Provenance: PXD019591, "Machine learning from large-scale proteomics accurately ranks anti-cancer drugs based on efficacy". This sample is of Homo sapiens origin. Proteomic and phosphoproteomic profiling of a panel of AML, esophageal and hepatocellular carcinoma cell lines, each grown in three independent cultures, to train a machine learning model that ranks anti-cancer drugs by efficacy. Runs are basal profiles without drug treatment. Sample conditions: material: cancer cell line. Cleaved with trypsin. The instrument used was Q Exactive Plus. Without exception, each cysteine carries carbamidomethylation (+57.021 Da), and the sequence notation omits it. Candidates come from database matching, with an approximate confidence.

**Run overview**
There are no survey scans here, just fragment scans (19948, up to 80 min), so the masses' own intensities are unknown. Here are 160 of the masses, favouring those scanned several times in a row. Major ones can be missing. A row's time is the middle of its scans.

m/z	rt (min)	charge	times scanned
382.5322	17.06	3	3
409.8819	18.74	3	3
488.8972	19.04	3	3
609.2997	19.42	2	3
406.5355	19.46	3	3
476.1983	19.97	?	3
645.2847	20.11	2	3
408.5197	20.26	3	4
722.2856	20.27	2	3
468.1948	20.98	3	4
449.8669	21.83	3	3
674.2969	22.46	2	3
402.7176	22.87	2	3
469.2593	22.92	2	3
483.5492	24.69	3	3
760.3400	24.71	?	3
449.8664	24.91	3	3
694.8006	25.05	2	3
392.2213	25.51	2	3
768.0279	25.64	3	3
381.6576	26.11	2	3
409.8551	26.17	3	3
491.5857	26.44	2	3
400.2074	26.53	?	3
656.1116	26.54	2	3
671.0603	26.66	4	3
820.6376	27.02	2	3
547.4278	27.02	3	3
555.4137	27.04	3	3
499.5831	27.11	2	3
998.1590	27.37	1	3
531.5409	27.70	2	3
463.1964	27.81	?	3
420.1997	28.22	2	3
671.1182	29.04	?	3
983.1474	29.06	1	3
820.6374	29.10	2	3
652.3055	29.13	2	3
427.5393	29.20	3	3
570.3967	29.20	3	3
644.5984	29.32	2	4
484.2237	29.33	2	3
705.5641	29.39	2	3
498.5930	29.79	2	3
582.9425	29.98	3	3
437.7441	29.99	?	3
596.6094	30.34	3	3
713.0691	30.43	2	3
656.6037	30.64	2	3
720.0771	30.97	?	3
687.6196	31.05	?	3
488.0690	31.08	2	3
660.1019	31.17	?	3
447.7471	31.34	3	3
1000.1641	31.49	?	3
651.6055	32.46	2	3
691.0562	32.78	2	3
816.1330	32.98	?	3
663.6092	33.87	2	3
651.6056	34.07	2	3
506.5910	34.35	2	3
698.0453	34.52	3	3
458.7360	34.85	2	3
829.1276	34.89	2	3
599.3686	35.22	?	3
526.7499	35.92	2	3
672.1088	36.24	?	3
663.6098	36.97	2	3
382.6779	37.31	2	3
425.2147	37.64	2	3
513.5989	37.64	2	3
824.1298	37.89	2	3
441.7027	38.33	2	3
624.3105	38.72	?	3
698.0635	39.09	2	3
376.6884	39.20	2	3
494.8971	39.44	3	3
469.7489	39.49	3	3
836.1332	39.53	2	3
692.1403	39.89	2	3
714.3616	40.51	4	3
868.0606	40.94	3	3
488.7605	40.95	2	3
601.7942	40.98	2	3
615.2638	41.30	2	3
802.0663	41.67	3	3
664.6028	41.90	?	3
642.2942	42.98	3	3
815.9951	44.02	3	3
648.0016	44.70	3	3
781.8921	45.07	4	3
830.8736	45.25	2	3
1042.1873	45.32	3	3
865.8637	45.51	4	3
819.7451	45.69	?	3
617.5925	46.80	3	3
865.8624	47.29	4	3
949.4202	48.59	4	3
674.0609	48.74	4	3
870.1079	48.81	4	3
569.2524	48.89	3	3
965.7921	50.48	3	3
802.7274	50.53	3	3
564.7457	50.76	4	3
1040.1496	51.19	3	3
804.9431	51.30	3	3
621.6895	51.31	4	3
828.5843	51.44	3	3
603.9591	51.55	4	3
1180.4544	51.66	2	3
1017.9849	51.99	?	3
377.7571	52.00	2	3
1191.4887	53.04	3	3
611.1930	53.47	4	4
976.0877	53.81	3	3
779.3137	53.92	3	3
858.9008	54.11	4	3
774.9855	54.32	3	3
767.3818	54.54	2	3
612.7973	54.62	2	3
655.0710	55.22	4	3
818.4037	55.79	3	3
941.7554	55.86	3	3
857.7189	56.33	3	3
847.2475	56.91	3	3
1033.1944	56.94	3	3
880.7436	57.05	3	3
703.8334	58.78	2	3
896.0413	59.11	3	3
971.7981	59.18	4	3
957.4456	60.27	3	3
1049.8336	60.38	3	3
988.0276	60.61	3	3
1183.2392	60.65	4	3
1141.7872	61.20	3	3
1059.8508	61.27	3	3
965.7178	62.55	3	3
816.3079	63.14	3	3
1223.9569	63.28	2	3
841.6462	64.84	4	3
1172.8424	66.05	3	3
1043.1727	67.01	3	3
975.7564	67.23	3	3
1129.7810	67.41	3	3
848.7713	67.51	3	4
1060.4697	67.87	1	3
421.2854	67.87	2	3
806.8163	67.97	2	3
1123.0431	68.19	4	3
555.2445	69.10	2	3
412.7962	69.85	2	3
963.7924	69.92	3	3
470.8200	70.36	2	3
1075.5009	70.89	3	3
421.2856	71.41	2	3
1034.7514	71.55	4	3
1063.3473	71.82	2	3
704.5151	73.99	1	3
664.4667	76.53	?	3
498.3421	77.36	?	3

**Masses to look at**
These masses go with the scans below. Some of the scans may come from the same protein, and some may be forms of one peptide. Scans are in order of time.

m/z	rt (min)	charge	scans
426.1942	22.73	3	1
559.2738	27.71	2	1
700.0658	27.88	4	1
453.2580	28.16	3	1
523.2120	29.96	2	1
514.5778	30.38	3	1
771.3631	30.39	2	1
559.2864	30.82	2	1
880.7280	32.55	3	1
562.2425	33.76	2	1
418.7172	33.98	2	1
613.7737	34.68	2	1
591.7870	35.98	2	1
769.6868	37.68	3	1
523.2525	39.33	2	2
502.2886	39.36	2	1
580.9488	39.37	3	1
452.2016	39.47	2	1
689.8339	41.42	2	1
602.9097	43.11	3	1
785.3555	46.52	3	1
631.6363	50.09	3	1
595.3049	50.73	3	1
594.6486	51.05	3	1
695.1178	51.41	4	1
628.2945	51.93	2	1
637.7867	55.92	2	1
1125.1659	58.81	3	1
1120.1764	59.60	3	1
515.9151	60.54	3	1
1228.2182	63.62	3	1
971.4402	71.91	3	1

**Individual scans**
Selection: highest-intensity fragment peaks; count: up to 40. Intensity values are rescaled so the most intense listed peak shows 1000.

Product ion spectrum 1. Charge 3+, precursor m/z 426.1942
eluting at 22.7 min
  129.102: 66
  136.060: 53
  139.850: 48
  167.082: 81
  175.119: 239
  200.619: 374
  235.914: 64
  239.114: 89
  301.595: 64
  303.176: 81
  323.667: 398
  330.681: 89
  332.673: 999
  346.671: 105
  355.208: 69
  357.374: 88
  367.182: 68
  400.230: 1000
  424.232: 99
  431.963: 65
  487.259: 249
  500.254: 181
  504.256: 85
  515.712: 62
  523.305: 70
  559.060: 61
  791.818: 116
Candidate peptides:
- HTTSVS[Phospho]PSPAGR | leaning, 70%
- HTTS[Phospho]VSPSPAGR | doubtful, 15%
From: Dedicator of cytokinesis protein 4 (DOCK4, Q8N1I0)
Annotated peaks, taking the likeliest candidate: 175.12 is y1, 200.62 is y4^2, 239.11 is b2, 303.18 is y3, 346.67 is b7-H3PO4^2, 400.23 is y4, 487.26 is y5

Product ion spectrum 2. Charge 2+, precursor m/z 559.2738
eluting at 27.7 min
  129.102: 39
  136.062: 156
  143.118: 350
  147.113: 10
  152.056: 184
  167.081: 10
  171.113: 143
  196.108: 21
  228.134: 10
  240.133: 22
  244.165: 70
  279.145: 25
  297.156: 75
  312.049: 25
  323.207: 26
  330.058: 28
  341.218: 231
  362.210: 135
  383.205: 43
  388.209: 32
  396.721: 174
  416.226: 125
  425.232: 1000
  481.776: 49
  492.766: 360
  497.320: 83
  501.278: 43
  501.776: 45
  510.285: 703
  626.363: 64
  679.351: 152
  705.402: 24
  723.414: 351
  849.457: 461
Candidate peptides:
- GLGS[Phospho]PERPPK | confident, 99%
From: Coiled-coil domain-containing protein 86 (CCDC86, Q9H6F5)
Annotated peaks: 129.10 is y1-H2O, 143.12 is a2, 147.11 is y1, 171.11 is b2, 228.13 is b3, 244.17 is y2, 297.16 is b4-H3PO4, 323.21 is y3-H2O, 341.22 is y3, 362.21 is y6^2, 383.21 is internal PER, 396.72 is y7-H3PO4^2, 425.23 is y8-H3PO4^2, 481.78 is y9-H3PO4^2, 497.32 is y4, 510.29 is precursor-H3PO4^2, 626.36 is y5, 679.35 is b7-H3PO4, 705.40 is y6-H2O, 723.41 is y6, 849.46 is y8-H3PO4

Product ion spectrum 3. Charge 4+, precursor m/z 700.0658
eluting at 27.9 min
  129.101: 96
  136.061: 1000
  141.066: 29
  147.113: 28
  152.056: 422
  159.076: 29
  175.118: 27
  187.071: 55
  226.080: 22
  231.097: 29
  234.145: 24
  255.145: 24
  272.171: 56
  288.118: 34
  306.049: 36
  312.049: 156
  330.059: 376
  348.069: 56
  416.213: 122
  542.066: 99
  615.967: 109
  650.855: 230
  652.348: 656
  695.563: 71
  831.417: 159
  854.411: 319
Candidate peptides:
- ADTEGKS[Phospho]PSHSSSNRPFTPPTSTGGSK | tentative, 40%
- ADTEGKSPSHSSSNRPFT[Phospho]PPTSTGGSK | doubtful, 5%
- ADTEGKSPS[Phospho]HSSSNRPFTPPTSTGGSK | doubtful, 5%
From: Mediator of RNA polymerase II transcription subunit 1 (MED1, Q15648), if the peptide is right
Annotated peaks, taking the likeliest candidate: 129.10 is y1-H2O, 147.11 is y1, 159.08 is a2, 187.07 is b2, 234.15 is y2, 288.12 is b3, 416.21 is y9^2, 695.56 is precursor-H2O^4, 831.42 is y9, 854.41 is y17^2

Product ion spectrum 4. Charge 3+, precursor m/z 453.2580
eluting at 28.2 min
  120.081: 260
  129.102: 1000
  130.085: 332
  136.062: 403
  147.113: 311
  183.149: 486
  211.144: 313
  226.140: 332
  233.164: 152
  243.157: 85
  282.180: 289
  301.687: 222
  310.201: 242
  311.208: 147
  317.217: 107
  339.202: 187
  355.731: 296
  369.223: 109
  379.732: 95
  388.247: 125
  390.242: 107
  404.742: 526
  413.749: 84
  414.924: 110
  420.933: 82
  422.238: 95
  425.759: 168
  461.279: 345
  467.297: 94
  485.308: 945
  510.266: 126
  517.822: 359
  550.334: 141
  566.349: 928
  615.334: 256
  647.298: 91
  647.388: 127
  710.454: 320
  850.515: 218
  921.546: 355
Candidate peptides:
- KPLAAS[Phospho]PKPAGLK | confident, 99%
From: Microtubule-associated protein 1B (MAP1B, P46821)
Annotated peaks: 129.10 is y1-H2O, 130.09 is y1-NH3, 147.11 is y1, 183.15 is internal PL-CO, 211.14 is internal PL, 243.16 is y5^2, 282.18 is internal PLA, 317.22 is y3, 339.20 is internal PAGL, 355.73 is y7^2, 388.25 is b8-H3PO4^2, 390.24 is y8-H3PO4^2, 425.76 is y9-H3PO4^2, 461.28 is y10-H3PO4^2, 485.31 is y5, 510.27 is y10^2, 517.82 is y11-H3PO4^2, 550.33 is b6-H3PO4, 566.35 is y12-H3PO4^2, 615.33 is y12^2, 647.39 is b7-H3PO4, 710.45 is y7, 850.52 is y9-H3PO4, 921.55 is y10-H3PO4

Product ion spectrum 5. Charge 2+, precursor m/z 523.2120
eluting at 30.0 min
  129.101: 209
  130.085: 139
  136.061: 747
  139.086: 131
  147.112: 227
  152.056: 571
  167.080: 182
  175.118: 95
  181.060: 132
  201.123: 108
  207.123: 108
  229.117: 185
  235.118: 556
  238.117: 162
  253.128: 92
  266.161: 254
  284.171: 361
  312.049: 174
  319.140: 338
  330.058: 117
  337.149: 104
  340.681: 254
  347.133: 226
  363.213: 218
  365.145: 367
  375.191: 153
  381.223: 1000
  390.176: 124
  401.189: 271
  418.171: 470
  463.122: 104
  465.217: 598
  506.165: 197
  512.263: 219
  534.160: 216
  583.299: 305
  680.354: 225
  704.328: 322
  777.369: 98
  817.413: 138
Candidate peptides:
- [Gln->pyro-Glu]-QSS[Phospho]PAMPHK | fairly confident, 95%
- [Gln->pyro-Glu]-QS[Phospho]SPAMPHK | doubtful, 5%
From: TRAF2 and NCK-interacting protein kinase (TNIK, Q9UKE5)
Annotated peaks, taking the likeliest candidate: 129.10 is y1-H2O, 130.09 is y1-NH3, 147.11 is y1, 181.06 is b2-H2O, 266.16 is y2-H2O, 284.17 is y2, 340.68 is y6^2, 363.21 is y3-H2O, 365.15 is b4-H3PO4, 375.19 is y7-H3PO4^2, 381.22 is y3, 463.12 is b4, 506.17 is a5, 512.26 is y4, 534.16 is b5, 583.30 is y5, 680.35 is y6

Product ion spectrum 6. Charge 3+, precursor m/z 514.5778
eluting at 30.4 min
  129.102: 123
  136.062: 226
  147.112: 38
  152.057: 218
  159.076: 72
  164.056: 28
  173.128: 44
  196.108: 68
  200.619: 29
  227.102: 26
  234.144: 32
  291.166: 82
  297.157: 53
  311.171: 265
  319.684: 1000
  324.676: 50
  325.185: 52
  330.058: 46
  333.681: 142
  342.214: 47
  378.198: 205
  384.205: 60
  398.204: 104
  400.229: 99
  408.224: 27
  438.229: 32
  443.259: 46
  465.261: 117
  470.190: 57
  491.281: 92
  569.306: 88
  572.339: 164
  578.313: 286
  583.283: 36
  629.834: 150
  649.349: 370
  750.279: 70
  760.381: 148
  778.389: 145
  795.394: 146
Candidate peptides:
- KGGVTGS[Phospho]PEASISGSK | confident, 98%
From: Neuroblast differentiation-associated protein AHNAK (AHNAK, Q09666)
Annotated peaks: 129.10 is y1-H2O, 147.11 is y1, 159.08 is internal TG, 227.10 is internal PE, 234.14 is y2, 291.17 is y3, 333.68 is b8-H3PO4^2, 342.21 is b4, 378.20 is y4, 398.20 is b9-H3PO4^2, 438.23 is y9^2, 443.26 is b5, 491.28 is y5, 569.31 is b7-H3PO4, 578.31 is y6, 649.35 is y7, 760.38 is y8-H2O, 778.39 is y8, 795.39 is b9-H3PO4

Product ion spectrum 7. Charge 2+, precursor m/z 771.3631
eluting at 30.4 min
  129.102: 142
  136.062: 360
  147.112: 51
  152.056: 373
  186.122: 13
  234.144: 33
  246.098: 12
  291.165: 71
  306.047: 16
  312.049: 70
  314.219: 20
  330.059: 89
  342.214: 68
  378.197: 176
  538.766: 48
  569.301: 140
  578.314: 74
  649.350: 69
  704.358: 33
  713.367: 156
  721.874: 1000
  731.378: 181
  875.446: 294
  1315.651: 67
Same neutral mass as scan 6, at another charge and at about the same time. The peaks in common include scan 6's b4, y1, y2, y3, y4, y6 and y7.
Candidate peptides:
- KGGVTGS[Phospho]PEASISGSK | fairly confident, 85%
- KGGVT[Phospho]GSPEASISGSK | doubtful, 15%
From: Neuroblast differentiation-associated protein AHNAK (AHNAK, Q09666)
Annotated peaks, taking the likeliest candidate: 129.10 is y1-H2O, 147.11 is y1, 186.12 is b2, 234.14 is y2, 291.17 is y3, 314.22 is a4, 342.21 is b4, 378.20 is y4, 569.30 is b7-H3PO4, 578.31 is y6, 649.35 is y7, 875.45 is y9, 1315.65 is y15-H3PO4

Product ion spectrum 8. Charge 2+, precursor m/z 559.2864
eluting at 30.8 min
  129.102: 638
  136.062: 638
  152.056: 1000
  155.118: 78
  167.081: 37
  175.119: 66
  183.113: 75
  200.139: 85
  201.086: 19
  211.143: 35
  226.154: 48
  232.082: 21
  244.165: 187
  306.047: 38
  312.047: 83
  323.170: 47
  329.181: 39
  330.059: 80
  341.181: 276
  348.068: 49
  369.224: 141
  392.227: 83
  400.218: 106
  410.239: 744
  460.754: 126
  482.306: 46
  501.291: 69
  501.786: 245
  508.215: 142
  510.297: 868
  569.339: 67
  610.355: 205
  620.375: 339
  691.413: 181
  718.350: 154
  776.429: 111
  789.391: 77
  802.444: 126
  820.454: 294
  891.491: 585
Candidate peptides:
- KAEAPLPS[Phospho]PK | confident, 99%
From: Neuroblast differentiation-associated protein AHNAK (AHNAK, Q09666)
Annotated peaks: 129.10 is y1-H2O, 183.11 is b2-NH3, 200.14 is b2, 201.09 is internal AE, 211.14 is internal PL, 226.15 is y2-H2O, 244.17 is y2, 329.18 is b3, 400.22 is b4, 410.24 is y4-H3PO4, 508.22 is y4, 510.30 is precursor-H3PO4^2, 610.36 is b6, 620.38 is y6-H3PO4, 691.41 is y7-H3PO4, 718.35 is y6, 776.43 is b8-H3PO4, 789.39 is y7, 820.45 is y8-H3PO4, 891.49 is y9-H3PO4

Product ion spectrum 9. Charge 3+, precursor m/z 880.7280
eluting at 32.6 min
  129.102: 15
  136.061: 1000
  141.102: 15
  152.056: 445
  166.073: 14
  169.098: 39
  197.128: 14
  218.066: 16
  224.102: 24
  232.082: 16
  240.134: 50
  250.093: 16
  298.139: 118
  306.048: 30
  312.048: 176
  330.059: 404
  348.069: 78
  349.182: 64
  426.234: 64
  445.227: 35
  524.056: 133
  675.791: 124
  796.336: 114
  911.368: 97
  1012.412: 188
Candidate peptides:
- PAEKPAETPVATS[Phospho]PTATDSTSGDSSR | leaning, 70%
- PAEKPAET[Phospho]PVATSPTATDSTSGDSSR | doubtful, 10%
From: UV excision repair protein RAD23 homolog B (RAD23B, P54727), if the peptide is right
Annotated peaks, taking the likeliest candidate: 141.10 is a2, 169.10 is b2, 298.14 is b3, 349.18 is y3, 426.23 is b4, 675.79 is y14-H3PO4^2, 796.34 is y8, 911.37 is y9, 1012.41 is y10

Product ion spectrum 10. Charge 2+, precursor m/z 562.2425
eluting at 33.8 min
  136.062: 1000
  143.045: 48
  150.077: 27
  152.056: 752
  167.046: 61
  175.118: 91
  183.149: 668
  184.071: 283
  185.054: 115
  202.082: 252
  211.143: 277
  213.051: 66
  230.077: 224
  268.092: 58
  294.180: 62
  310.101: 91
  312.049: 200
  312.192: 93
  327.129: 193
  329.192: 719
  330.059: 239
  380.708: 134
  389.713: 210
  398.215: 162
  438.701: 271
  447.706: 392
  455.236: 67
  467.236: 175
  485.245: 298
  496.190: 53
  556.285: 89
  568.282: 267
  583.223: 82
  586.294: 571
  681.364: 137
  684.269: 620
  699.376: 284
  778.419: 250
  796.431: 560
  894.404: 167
Candidate peptides:
- NDPLTSS[Phospho]PGR | confident, 99%
From: DNA replication licensing factor MCM2 (MCM2, P49736)
Annotated peaks: 175.12 is y1, 183.15 is internal PL-CO, 202.08 is a2, 211.14 is internal PL, 213.05 is b2-NH3, 230.08 is b2, 294.18 is internal PLT-H2O, 310.10 is b3-NH3, 312.19 is internal PLT, 327.13 is b3, 329.19 is y3, 398.22 is y4-H3PO4, 438.70 is y8-H2O^2, 447.71 is y8^2, 485.25 is y5-H3PO4, 496.19 is y4, 583.22 is y5, 586.29 is y6-H3PO4, 684.27 is y6, 699.38 is y7-H3PO4, 796.43 is y8-H3PO4, 894.40 is y8

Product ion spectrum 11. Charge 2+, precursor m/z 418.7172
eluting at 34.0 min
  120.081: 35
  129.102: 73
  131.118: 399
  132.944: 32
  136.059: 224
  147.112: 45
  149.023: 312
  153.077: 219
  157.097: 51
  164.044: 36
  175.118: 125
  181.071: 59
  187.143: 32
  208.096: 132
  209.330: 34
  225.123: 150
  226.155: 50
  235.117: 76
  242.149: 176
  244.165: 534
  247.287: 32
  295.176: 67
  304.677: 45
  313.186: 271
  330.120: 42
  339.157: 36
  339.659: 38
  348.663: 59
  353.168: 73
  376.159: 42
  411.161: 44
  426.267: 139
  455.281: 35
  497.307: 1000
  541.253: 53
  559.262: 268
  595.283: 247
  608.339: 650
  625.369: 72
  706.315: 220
Candidate peptides:
- LQAIS[Phospho]PK | tentative, 50%
- LQALS[Phospho]PK | tentative, 50%
From: Choline-phosphate cytidylyltransferase A (PCYT1A, P49585) (or a close relative)
Annotated peaks, taking the likeliest candidate: 129.10 is y1-H2O, 147.11 is y1, 225.12 is b2-NH3, 226.16 is y2-H2O, 242.15 is b2, 244.17 is y2, 295.18 is b3-H2O, 313.19 is b3, 353.17 is y6-H2O^2, 411.16 is y3, 426.27 is b4, 497.31 is y5-H3PO4, 595.28 is y5, 625.37 is y6-H3PO4, 706.32 is y6-NH3

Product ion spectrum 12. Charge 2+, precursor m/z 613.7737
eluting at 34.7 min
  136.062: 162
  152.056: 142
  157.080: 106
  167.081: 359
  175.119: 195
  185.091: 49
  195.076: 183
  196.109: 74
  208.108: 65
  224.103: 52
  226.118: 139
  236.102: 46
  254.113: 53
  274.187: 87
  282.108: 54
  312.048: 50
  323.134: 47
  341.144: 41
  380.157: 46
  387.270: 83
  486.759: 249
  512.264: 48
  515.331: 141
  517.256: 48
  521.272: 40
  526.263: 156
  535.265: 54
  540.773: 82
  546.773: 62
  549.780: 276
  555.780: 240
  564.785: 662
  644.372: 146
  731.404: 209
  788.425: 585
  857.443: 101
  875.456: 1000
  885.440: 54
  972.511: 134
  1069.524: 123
Candidate peptides:
- SS[Phospho]PSGSEQLVR | fairly confident, 95%
From: Zinc finger protein 185 (ZNF185, O15231)
Annotated peaks: 167.08 is internal PS-H2O, 175.12 is y1, 185.09 is internal PS, 254.11 is b3-H3PO4, 274.19 is y2, 341.14 is b4-H3PO4, 387.27 is y3, 486.76 is y9^2, 515.33 is y4, 521.27 is y10-H3PO4^2, 564.79 is precursor-H3PO4^2, 644.37 is y5, 731.40 is y6, 788.43 is y7, 857.44 is y8-H2O, 875.46 is y8, 972.51 is y9

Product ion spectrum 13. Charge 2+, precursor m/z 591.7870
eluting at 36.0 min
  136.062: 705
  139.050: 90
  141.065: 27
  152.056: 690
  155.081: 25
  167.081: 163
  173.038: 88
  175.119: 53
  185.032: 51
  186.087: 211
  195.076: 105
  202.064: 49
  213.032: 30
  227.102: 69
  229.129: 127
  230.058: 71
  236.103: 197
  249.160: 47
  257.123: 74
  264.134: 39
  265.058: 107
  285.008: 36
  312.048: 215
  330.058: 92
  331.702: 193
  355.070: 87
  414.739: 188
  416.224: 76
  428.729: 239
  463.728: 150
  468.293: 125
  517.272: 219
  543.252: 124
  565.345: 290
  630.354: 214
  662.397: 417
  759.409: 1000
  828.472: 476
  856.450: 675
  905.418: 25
Candidate peptides:
- AGGAPS[Phospho]PPPPVR | confident, 99%
From: TBC1 domain family member 10B (TBC1D10B, Q4KMP7)
Annotated peaks: 175.12 is y1, 186.09 is b3, 229.13 is a4, 257.12 is b4, 331.70 is y6^2, 414.74 is y8-H3PO4^2, 463.73 is y8^2, 468.29 is y4, 565.35 is y5, 662.40 is y6, 828.47 is y8-H3PO4

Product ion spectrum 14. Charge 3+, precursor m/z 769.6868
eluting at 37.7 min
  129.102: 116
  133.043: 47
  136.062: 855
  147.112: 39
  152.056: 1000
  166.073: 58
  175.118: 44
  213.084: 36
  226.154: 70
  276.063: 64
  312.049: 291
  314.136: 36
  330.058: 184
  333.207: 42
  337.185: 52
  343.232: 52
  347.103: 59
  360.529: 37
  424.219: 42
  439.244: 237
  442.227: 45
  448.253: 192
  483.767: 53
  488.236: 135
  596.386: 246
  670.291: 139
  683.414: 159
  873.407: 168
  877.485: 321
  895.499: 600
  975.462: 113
Candidate peptides:
- KPESPYGNLCDAPDS[Phospho]PRPVK | fairly confident, 85%
From: A-kinase anchor protein 11 (AKAP11, Q9UKA4)
Annotated peaks: 129.10 is y1-H2O, 133.04 is Imm-C(cam), 147.11 is y1, 226.15 is b2, 314.14 is internal PES, 333.21 is y6-H3PO4^2, 337.19 is b3-H2O, 343.23 is y3, 347.10 is internal CDA, 424.22 is b4-H2O, 439.24 is y8-H3PO4^2, 442.23 is b4, 488.24 is y8^2, 596.39 is y5, 873.41 is b8, 877.49 is y8-H3PO4, 975.46 is y8

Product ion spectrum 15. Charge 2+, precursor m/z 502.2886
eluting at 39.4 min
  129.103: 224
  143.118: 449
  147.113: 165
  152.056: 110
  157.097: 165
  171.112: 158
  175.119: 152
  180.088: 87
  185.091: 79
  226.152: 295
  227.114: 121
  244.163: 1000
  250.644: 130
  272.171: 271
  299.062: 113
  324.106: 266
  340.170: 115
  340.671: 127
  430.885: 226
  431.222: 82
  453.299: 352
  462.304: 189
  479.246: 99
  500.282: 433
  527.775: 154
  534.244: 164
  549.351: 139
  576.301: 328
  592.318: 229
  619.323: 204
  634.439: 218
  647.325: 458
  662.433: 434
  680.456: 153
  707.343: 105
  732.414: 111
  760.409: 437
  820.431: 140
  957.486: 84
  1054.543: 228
Candidate peptides:
- RS[Phospho]PILLPK | confident, 99%
From: Protein bicaudal D homolog 2 (BICD2, Q8TD16)
Annotated peaks: 129.10 is y1-H2O, 147.11 is y1, 244.16 is y2, 324.11 is b2, 453.30 is precursor-H3PO4^2, 534.24 is b4, 549.35 is b5-H3PO4, 647.33 is b5, 662.43 is b6-H3PO4, 732.41 is a6, 760.41 is b6

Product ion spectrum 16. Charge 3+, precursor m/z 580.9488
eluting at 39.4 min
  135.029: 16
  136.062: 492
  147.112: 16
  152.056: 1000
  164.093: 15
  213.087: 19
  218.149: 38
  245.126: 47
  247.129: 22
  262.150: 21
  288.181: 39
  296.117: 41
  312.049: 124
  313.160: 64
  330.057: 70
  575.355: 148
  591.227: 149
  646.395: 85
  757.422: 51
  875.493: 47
Candidate peptides:
- RSS[Phospho]PTQETQAPFIAK | leaning, 70%
- RS[Phospho]SPTQETQAPFIAK | doubtful, 15%
From: a variant or close relative of Zinc finger protein 185 (ZNF185, O15231)
Annotated peaks, taking the likeliest candidate: 147.11 is y1, 218.15 is y2, 288.18 is y5^2, 296.12 is b5-H2O^2, 313.16 is b3-H3PO4, 575.36 is y5, 591.23 is b5-H2O, 646.40 is y6, 757.42 is y7-NH3, 875.49 is y8

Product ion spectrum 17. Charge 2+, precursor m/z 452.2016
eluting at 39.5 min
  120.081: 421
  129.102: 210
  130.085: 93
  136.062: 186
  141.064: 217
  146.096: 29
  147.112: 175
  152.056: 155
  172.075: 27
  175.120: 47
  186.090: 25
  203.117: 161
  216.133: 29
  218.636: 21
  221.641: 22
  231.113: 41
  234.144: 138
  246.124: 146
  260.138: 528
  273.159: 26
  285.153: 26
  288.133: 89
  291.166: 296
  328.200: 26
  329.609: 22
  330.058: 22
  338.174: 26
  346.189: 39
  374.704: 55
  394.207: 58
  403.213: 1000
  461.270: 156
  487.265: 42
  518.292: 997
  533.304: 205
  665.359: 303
Candidate peptides:
- GT[Phospho]FGGLGSK | confident, 99%
From: Neuroblast differentiation-associated protein AHNAK (AHNAK, Q09666)
Annotated peaks: 120.08 is Imm-F, 129.10 is y1-H2O, 130.09 is y1-NH3, 141.06 is b2-H3PO4, 147.11 is y1, 216.13 is y2-H2O, 234.14 is y2, 285.15 is internal GGLG, 288.13 is b3-H3PO4, 291.17 is y3, 374.70 is y8-H3PO4^2, 403.21 is precursor-H3PO4^2, 461.27 is y5, 518.29 is y6, 665.36 is y7

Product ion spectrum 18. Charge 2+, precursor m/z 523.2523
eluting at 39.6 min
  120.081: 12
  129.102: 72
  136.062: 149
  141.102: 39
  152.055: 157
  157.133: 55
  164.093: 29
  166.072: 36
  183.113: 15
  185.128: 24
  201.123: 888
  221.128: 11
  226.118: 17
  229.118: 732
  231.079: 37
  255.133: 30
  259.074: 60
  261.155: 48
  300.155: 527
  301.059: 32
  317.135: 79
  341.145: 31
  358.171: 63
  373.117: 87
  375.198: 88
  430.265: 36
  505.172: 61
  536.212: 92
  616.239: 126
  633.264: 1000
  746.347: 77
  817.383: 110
Candidate peptides:
- EVALDY[Phospho]KK | doubtful, 25%
From: Spectrin beta chain, non-erythrocytic 1 (SPTBN1, Q01082), if the peptide is right
Annotated peaks: 129.10 is y1-H2O, 157.13 is internal AL-CO, 185.13 is internal AL, 201.12 is a2, 229.12 is b2, 300.16 is b3, 317.14 is y4^2, 616.24 is y4-NH3, 633.26 is y4, 746.35 is y5, 817.38 is y6

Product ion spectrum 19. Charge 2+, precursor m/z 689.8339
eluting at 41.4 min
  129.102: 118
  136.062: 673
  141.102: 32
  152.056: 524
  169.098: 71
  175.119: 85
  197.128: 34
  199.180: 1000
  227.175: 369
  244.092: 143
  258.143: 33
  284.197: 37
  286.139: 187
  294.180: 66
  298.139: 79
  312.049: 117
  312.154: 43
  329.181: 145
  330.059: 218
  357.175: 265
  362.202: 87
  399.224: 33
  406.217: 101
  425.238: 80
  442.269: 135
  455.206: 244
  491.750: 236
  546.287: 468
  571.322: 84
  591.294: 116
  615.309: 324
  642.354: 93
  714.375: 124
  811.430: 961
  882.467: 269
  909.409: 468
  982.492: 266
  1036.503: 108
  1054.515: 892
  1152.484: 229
Candidate peptides:
- LLGDAPVS[Phospho]PSSQK | confident, 99%
From: Telomeric repeat-binding factor 2-interacting protein 1 (TERF2IP, Q9NYB0)
Annotated peaks: 129.10 is y1-H2O, 141.10 is internal AP-CO, 169.10 is internal AP, 197.13 is internal PV, 199.18 is a2, 227.18 is b2, 244.09 is internal GDA, 258.14 is y2-NH3, 284.20 is b3, 286.14 is internal LGD, 357.18 is internal LGDA, 362.20 is y3, 399.22 is b4, 406.22 is y8-H3PO4^2, 455.21 is y8^2, 546.29 is y5, 615.31 is y6-H3PO4, 714.38 is y7-H3PO4, 811.43 is y8-H3PO4, 882.47 is y9-H3PO4, 909.41 is y8, 1054.52 is y11-H3PO4, 1152.48 is y11

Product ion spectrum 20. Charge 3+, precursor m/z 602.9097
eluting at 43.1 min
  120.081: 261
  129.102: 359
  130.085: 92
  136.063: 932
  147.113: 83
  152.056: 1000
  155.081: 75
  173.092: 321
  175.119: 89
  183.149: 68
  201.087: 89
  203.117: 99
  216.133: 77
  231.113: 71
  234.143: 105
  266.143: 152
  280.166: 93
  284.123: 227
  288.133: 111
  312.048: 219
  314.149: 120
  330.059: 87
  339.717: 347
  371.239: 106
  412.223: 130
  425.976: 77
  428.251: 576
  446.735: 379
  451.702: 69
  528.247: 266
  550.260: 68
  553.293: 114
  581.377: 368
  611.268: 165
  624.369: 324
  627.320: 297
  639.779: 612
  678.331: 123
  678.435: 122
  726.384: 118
Candidate peptides:
- AET[Phospho]FGGFDSHQMNASK | confident, 99%
From: A-kinase anchor protein 13 (AKAP13, Q12802)
Annotated peaks: 120.08 is Imm-F, 129.10 is y1-H2O, 130.09 is y1-NH3, 147.11 is y1, 173.09 is a2, 201.09 is b2, 216.13 is y2-H2O, 234.14 is y2, 284.12 is b3-H3PO4, 451.70 is y8^2, 550.26 is y5, 611.27 is y11^2, 639.78 is y12^2, 678.33 is y6

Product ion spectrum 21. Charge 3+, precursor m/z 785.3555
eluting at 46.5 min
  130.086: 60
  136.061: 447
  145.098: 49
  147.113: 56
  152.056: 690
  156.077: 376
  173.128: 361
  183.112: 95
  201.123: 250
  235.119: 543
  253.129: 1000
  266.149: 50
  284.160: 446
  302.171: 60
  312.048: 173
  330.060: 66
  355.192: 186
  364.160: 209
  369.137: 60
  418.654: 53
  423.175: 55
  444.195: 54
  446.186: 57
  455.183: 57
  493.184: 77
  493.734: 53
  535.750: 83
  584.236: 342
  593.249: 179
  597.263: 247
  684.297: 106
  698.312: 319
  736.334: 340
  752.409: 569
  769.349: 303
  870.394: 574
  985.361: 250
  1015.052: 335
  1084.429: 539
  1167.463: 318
Candidate peptides:
- VRS[Phospho]PSSCMVTVTVTATSEQPH | leaning, 75%
- VRSPSS[Phospho]CMVTVTVTATSEQPH | doubtful, 10%
- VRSPS[Phospho]SCMVTVTVTATSEQPH | doubtful, 10%
From: Zinc finger protein 185 (ZNF185, O15231)
Annotated peaks, taking the likeliest candidate: 156.08 is y1, 173.13 is internal VT-CO, 183.11 is internal VT-H2O, 201.12 is internal VT, 235.12 is y2-H2O, 253.13 is y2, 284.16 is internal TVT-H2O, 302.17 is internal TVT, 364.16 is y3-NH3, 423.18 is b3, 444.20 is b8-H3PO4^2, 446.19 is internal TSEQ, 493.18 is b8^2, 493.73 is b9-H3PO4^2, 584.24 is b10-H2O^2, 593.25 is b10^2, 597.26 is y5, 684.30 is b12-H2O^2, 698.31 is y6, 769.35 is y7, 870.39 is y8, 985.36 is b8, 1084.43 is b9, 1167.46 is b10-H2O

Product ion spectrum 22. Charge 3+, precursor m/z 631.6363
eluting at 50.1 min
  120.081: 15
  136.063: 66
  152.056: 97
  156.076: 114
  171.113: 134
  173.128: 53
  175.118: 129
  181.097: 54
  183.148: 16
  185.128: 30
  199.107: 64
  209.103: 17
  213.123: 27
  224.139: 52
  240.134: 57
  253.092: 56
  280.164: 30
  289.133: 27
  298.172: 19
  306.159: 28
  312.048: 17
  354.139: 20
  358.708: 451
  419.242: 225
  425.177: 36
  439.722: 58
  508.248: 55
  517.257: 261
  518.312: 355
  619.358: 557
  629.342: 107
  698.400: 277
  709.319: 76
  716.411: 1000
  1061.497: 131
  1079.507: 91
Candidate peptides:
- GSLQAHDTS[Phospho]SLPTVIMR | tentative, 40%
- GSLQAHDTSS[Phospho]LPTVIMR | doubtful, 30%
- GSLQAHDT[Phospho]SSLPTVIMR | doubtful, 15%
From: A-kinase anchor protein 13 (AKAP13, Q12802)
Annotated peaks, taking the likeliest candidate: 171.11 is internal PT-CO, 175.12 is y1, 181.10 is internal PT-H2O, 199.11 is internal PT, 209.10 is internal AH, 240.13 is b3-H2O, 253.09 is internal HD, 289.13 is y2-NH3, 306.16 is y2, 354.14 is internal HDT, 358.71 is y6^2, 419.24 is y3, 425.18 is internal AHDT, 518.31 is y4, 619.36 is y5, 698.40 is y6-H2O, 709.32 is b7, 716.41 is y6, 1079.51 is b11-H3PO4

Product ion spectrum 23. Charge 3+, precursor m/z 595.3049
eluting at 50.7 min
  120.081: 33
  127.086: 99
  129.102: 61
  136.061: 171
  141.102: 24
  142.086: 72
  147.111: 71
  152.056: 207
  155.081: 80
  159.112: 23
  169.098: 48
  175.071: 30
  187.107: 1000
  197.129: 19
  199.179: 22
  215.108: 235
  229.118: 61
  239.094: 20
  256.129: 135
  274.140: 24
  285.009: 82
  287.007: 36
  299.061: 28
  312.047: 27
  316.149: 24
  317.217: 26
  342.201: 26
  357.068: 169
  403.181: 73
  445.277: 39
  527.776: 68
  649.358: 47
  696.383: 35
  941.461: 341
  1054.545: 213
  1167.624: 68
Candidate peptides:
- DVSSVELLMNNHQGIK | fairly confident, 90%
From: Spectrin beta chain, non-erythrocytic 1 (SPTBN1, Q01082)
Annotated peaks: 129.10 is y1-H2O, 147.11 is y1, 159.11 is y3^2, 175.07 is internal SS, 187.11 is a2, 229.12 is internal VE, 274.14 is a3, 316.15 is internal SVE, 317.22 is y3, 342.20 is internal VEL, 403.18 is internal SSVE, 445.28 is y4, 527.78 is y9^2, 696.38 is y6, 941.46 is y8, 1054.55 is y9, 1167.62 is y10

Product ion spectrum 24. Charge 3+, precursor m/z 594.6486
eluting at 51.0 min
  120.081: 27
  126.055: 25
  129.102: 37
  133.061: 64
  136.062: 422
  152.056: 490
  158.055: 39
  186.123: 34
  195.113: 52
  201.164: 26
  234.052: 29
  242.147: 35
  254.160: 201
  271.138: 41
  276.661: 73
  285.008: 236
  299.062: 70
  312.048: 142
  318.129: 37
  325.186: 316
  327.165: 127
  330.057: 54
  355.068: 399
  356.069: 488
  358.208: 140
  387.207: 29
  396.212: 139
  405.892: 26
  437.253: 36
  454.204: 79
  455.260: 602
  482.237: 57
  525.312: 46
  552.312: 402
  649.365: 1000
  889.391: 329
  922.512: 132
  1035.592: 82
Candidate peptides:
- RPAS[Phospho]TGGLSLLPPPPGGK | tentative, 45%
- RPASTGGLS[Phospho]LLPPPPGGK | doubtful, 25%
- RPAST[Phospho]GGLSLLPPPPGGK | doubtful, 20%
From: Adaptin ear-binding coat-associated protein 2 (NECAP2, Q9NVZ3)
Annotated peaks, taking the likeliest candidate: 129.10 is y1-H2O, 186.12 is y2-H2O, 195.11 is internal PP, 254.16 is b2, 276.66 is y6^2, 325.19 is y7^2, 358.21 is y4, 454.20 is b9^2, 455.26 is y5, 552.31 is y6, 649.37 is y7, 889.39 is b9-H2O, 922.51 is b10-H3PO4, 1035.59 is b11-H3PO4

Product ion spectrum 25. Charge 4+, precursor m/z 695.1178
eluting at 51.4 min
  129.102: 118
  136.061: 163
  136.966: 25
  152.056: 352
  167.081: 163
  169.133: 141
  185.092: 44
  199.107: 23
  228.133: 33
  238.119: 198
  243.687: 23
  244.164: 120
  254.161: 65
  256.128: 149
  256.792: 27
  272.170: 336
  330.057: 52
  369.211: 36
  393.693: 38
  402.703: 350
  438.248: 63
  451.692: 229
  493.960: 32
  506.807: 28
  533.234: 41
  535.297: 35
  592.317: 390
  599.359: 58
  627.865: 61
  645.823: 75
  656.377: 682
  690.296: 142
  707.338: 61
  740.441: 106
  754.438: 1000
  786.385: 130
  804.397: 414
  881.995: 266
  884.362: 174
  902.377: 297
Candidate peptides:
- NKPRPPPLSPLGGPVPSALPN[Deamidated]GPPS[Phospho]PR | fairly confident, 90%
From: Cdc42-interacting protein 4 (TRIP10, Q15642)
Annotated peaks: 167.08 is internal SP-H2O, 185.09 is internal SP, 228.13 is internal LGG, 238.12 is internal PSA-H2O, 254.16 is y2-H2O, 256.13 is internal PSA, 272.17 is y2, 369.21 is internal PSAL, 402.70 is y8-H3PO4^2, 438.25 is y4-H3PO4, 451.69 is y8^2, 535.30 is y5-H3PO4, 592.32 is y6-H3PO4, 599.36 is b11^2, 627.87 is b12^2, 656.38 is b13^2, 690.30 is y6, 707.34 is y7-H3PO4, 754.44 is b15^2, 804.40 is y8-H3PO4, 882.00 is b18^2, 884.36 is y8-H2O, 902.38 is y8

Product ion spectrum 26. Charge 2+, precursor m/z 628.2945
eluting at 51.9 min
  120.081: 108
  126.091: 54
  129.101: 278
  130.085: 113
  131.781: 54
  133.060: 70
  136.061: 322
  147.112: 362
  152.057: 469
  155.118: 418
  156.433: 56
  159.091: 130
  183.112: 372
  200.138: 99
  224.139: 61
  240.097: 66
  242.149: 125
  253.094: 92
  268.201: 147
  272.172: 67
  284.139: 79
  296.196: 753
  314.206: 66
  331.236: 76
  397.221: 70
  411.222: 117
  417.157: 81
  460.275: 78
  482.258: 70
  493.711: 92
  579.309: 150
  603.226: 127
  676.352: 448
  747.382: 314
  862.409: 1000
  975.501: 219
Candidate peptides:
- S[Phospho]LLDASEEAIK | confident, 99%
From: Vinculin (VCL, P18206)
Annotated peaks: 129.10 is y1-H2O, 130.09 is y1-NH3, 147.11 is y1, 183.11 is b2-H3PO4, 253.09 is a2, 296.20 is b3-H3PO4, 314.21 is y3-NH3, 331.24 is y3, 411.22 is b4-H3PO4, 417.16 is internal ASEE, 460.28 is y4, 482.26 is b5-H3PO4, 579.31 is precursor-H3PO4^2, 676.35 is y6, 747.38 is y7, 862.41 is y8, 975.50 is y9

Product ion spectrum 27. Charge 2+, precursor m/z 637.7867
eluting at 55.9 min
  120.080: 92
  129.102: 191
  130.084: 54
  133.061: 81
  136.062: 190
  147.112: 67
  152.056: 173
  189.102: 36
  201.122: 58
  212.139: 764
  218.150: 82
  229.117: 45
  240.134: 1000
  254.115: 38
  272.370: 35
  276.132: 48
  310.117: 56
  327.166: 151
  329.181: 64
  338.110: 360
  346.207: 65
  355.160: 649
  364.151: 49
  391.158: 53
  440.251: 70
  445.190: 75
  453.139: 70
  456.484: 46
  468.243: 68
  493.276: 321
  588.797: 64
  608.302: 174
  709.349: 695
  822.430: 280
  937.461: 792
Candidate peptides:
- S[Phospho]GIDITDFQAK | confident, 99%
From: Nuclear pore complex protein Nup153 (NUP153, P49790)
Annotated peaks: 120.08 is Imm-F, 129.10 is y1-H2O, 130.08 is y1-NH3, 147.11 is y1, 201.12 is y2-NH3, 218.15 is y2, 229.12 is internal ID, 240.13 is b3-H3PO4, 276.13 is internal FQ, 310.12 is a3, 329.18 is y3-NH3, 338.11 is b3, 346.21 is y3, 355.16 is b4-H3PO4, 364.15 is internal TDF, 391.16 is internal DFQ, 445.19 is internal DITD, 453.14 is b4, 468.24 is b5-H3PO4, 493.28 is y4, 588.80 is precursor-H3PO4^2, 608.30 is y5, 709.35 is y6, 822.43 is y7, 937.46 is y8

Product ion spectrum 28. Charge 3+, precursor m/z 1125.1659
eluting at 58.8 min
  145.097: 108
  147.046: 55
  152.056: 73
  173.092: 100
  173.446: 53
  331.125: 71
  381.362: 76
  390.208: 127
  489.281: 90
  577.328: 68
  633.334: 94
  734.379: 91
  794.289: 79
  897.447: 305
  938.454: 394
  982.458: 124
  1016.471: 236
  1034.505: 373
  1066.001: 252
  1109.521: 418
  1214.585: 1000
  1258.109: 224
Candidate peptides:
- TATNDEESPLSVSS[Phospho]PEGTGTWLHYTSGVGTGR | leaning, 65%
- TATNDEESPLSVS[Phospho]SPEGTGTWLHYTSGVGTGR | doubtful, 15%
From: Inositol hexakisphosphate and diphosphoinositol-pentakisphosphate kinase 2 (PPIP5K2, O43314)
Annotated peaks, taking the likeliest candidate: 145.10 is a2, 173.09 is b2, 331.13 is internal TND, 390.21 is y4, 489.28 is y5, 633.33 is y7, 734.38 is y8, 897.45 is y9, 938.45 is y18^2, 1034.51 is y10, 1066.00 is y21-H3PO4^2, 1109.52 is y22-H3PO4^2, 1214.59 is y24-H3PO4^2, 1258.11 is y25-H3PO4^2

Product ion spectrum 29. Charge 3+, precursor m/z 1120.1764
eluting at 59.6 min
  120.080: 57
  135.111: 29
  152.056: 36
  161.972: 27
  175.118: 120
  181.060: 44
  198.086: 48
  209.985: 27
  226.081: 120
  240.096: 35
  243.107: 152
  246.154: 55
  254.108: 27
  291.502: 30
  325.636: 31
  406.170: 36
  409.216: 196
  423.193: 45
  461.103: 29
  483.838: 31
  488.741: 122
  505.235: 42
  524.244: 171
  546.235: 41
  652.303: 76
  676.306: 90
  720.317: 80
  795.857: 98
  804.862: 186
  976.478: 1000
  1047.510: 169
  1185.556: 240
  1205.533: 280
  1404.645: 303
Candidate peptides:
- QNPTVGSHCAGLFSTSVLGGS[Phospho]SSAPNLQDYAR | doubtful, 35%
- QNPTVGSHCAGLFSTSVLGGSS[Phospho]SAPNLQDYAR | doubtful, 25%
- QNPTVGSHCAGLFSTSVLGGSSS[Phospho]APNLQDYAR | doubtful, 15%
- QNPTVGS[Phospho]HCAGLFSTSVLGGSSSAPNLQDYAR | doubtful, 5%
From: Inositol hexakisphosphate and diphosphoinositol-pentakisphosphate kinase 2 (PPIP5K2, O43314), if the peptide is right
Annotated peaks, taking the likeliest candidate: 120.08 is Imm-F, 175.12 is y1, 226.08 is b2-NH3, 243.11 is b2, 246.15 is y2, 254.11 is y4-NH3^2, 409.22 is y3, 423.19 is b4-H2O, 488.74 is y8^2, 524.24 is y4, 546.24 is b11-H2O^2, 652.30 is y5, 676.31 is b13-H2O^2, 720.32 is b14-NH3^2, 976.48 is y8, 1047.51 is y9, 1205.53 is b12-NH3, 1404.65 is y14-H3PO4

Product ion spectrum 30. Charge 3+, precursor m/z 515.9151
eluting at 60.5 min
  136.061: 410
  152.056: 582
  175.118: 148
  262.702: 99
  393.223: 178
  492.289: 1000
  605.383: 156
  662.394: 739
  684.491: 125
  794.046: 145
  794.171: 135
Candidate peptides:
- ASDTS[Phospho]LTQGIVAFR | doubtful, 30%
- AS[Phospho]DTSLTQGIVAFR | doubtful, 25%
- ASDTSLT[Phospho]QGIVAFR | doubtful, 15%
- ASDT[Phospho]SLTQGIVAFR | doubtful, 15%
From: Serine/threonine-protein kinase SIK2 (SIK2, Q9H0K1)
Annotated peaks, taking the likeliest candidate: 175.12 is y1, 393.22 is y3, 492.29 is y4, 662.39 is y6

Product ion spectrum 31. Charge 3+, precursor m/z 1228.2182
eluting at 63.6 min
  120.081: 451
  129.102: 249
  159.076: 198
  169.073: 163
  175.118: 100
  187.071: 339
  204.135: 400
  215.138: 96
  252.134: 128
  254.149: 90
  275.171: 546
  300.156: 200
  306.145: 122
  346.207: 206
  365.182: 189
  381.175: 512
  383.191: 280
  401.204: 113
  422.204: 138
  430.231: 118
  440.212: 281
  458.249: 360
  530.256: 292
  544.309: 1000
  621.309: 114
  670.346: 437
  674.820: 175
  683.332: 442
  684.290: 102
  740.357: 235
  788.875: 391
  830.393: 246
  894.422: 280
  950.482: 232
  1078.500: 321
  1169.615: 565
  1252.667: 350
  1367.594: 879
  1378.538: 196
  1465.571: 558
Candidate peptides:
- EGITGPPADSSKPIGPDDAIDALSSDFTCGS[Phospho]PTAAGK | fairly confident, 90%
From: Calpastatin (CAST, P20810)
Annotated peaks: 120.08 is Imm-F, 129.10 is y1-H2O, 159.08 is a2, 187.07 is b2, 204.14 is y2, 215.14 is internal IT, 252.13 is internal GPP, 275.17 is y3, 300.16 is b3, 346.21 is y4, 381.18 is internal PPAD, 383.19 is b4-H2O, 401.20 is b4, 430.23 is y5-NH3, 440.21 is b5-H2O, 544.31 is y6, 670.35 is y8-H3PO4, 894.42 is b19-H2O^2, 1078.50 is y11-H3PO4, 1367.59 is y14-H3PO4, 1378.54 is y13, 1465.57 is y14

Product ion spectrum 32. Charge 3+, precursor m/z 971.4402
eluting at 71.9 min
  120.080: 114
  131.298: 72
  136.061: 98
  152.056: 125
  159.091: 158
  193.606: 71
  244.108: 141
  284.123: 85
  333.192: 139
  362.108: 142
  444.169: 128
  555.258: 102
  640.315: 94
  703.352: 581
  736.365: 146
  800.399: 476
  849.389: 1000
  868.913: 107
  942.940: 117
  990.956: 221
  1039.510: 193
Candidate peptides:
- GWMSILDEPGEPPS[Phospho]PSLTTTSTSQWK | leaning, 65%
- GWMSILDEPGEPPSPS[Phospho]LTTTSTSQWK | doubtful, 20%
From: TRIO and F-actin-binding protein (TRIOBP, Q9H2D6)
Annotated peaks, taking the likeliest candidate: 159.09 is Imm-W, 244.11 is b2, 284.12 is internal EPG, 333.19 is y2, 444.17 is b4-H2O, 703.35 is y13-H3PO4^2, 736.37 is y6, 800.40 is y15-H3PO4^2, 849.39 is y15^2, 990.96 is y18^2, 1039.51 is y9

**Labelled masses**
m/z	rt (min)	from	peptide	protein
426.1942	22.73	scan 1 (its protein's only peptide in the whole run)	HTTSVS[Phospho]PSPAGR (site uncertain)	DOCK4 (rests on one peptide)
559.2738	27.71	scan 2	GLGS[Phospho]PERPPK	CCDC86
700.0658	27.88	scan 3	ADTEGKS[Phospho]PSHSSSNRPFTPPTSTGGSK (only a guess)	MED1, if the peptide is right
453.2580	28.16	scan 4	KPLAAS[Phospho]PKPAGLK	MAP1B
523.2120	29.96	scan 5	[Gln->pyro-Glu]-QSS[Phospho]PAMPHK (site uncertain)	TNIK
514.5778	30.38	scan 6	KGGVTGS[Phospho]PEASISGSK	AHNAK
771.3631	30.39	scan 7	KGGVTGS[Phospho]PEASISGSK (site uncertain)	AHNAK
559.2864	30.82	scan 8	KAEAPLPS[Phospho]PK	AHNAK
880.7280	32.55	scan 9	PAEKPAETPVATS[Phospho]PTATDSTSGDSSR (uncertain)	RAD23B, if the peptide is right
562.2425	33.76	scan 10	NDPLTSS[Phospho]PGR	MCM2
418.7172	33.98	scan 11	LQAIS[Phospho]PK (I or L uncertain)	PCYT1A (or a close relative)
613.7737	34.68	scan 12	SS[Phospho]PSGSEQLVR	ZNF185
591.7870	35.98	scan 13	AGGAPS[Phospho]PPPPVR	TBC1D10B
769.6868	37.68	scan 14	KPESPYGNLCDAPDS[Phospho]PRPVK	AKAP11
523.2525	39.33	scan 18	EVALDY[Phospho]KK (only a guess)	SPTBN1, if the peptide is right
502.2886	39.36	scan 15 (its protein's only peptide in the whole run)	RS[Phospho]PILLPK	BICD2 (rests on one peptide)
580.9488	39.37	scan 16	RSS[Phospho]PTQETQAPFIAK (site uncertain)	a variant or close relative of ZNF185
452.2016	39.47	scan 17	GT[Phospho]FGGLGSK	AHNAK
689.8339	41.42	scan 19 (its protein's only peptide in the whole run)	LLGDAPVS[Phospho]PSSQK	TERF2IP (rests on one peptide)
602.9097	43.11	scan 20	AET[Phospho]FGGFDSHQMNASK	AKAP13
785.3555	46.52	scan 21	VRS[Phospho]PSSCMVTVTVTATSEQPH (site uncertain)	ZNF185
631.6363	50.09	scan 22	GSLQAHDTS[Phospho]SLPTVIMR (site uncertain)	AKAP13
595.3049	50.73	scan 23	DVSSVELLMNNHQGIK	SPTBN1
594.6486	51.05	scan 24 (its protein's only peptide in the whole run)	RPAS[Phospho]TGGLSLLPPPPGGK (site uncertain)	NECAP2 (rests on one peptide)
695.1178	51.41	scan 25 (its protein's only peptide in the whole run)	NKPRPPPLSPLGGPVPSALPN[Deamidated]GPPS[Phospho]PR	TRIP10 (rests on one peptide)
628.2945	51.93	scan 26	S[Phospho]LLDASEEAIK	VCL
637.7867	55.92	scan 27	S[Phospho]GIDITDFQAK	NUP153
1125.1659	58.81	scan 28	TATNDEESPLSVSS[Phospho]PEGTGTWLHYTSGVGTGR (site uncertain)	PPIP5K2
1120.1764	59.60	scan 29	QNPTVGSHCAGLFSTSVLGGS[Phospho]SSAPNLQDYAR (only a guess)	PPIP5K2, if the peptide is right
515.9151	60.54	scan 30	ASDTS[Phospho]LTQGIVAFR (site uncertain)	SIK2
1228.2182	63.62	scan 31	EGITGPPADSSKPIGPDDAIDALSSDFTCGS[Phospho]PTAAGK	CAST
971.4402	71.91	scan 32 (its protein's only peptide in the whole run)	GWMSILDEPGEPPS[Phospho]PSLTTTSTSQWK (site uncertain)	TRIOBP (rests on one peptide)

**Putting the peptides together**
- Scans 6, 7, 8 and 17: 3 peptides of Neuroblast differentiation-associated protein AHNAK (AHNAK, Q09666). These scans cover residues 5103-5112, 5725-5740 and 5823-5831 of its 5890 residues.
- Scans 12, 16 and 21: 3 peptides of Zinc finger protein 185 (ZNF185, O15231) or of its close relatives.
- Scans 20 and 22: 2 peptides of A-kinase anchor protein 13 (AKAP13, Q12802). These scans cover residues 1848-1864 and 2465-2480 of its 2813 residues.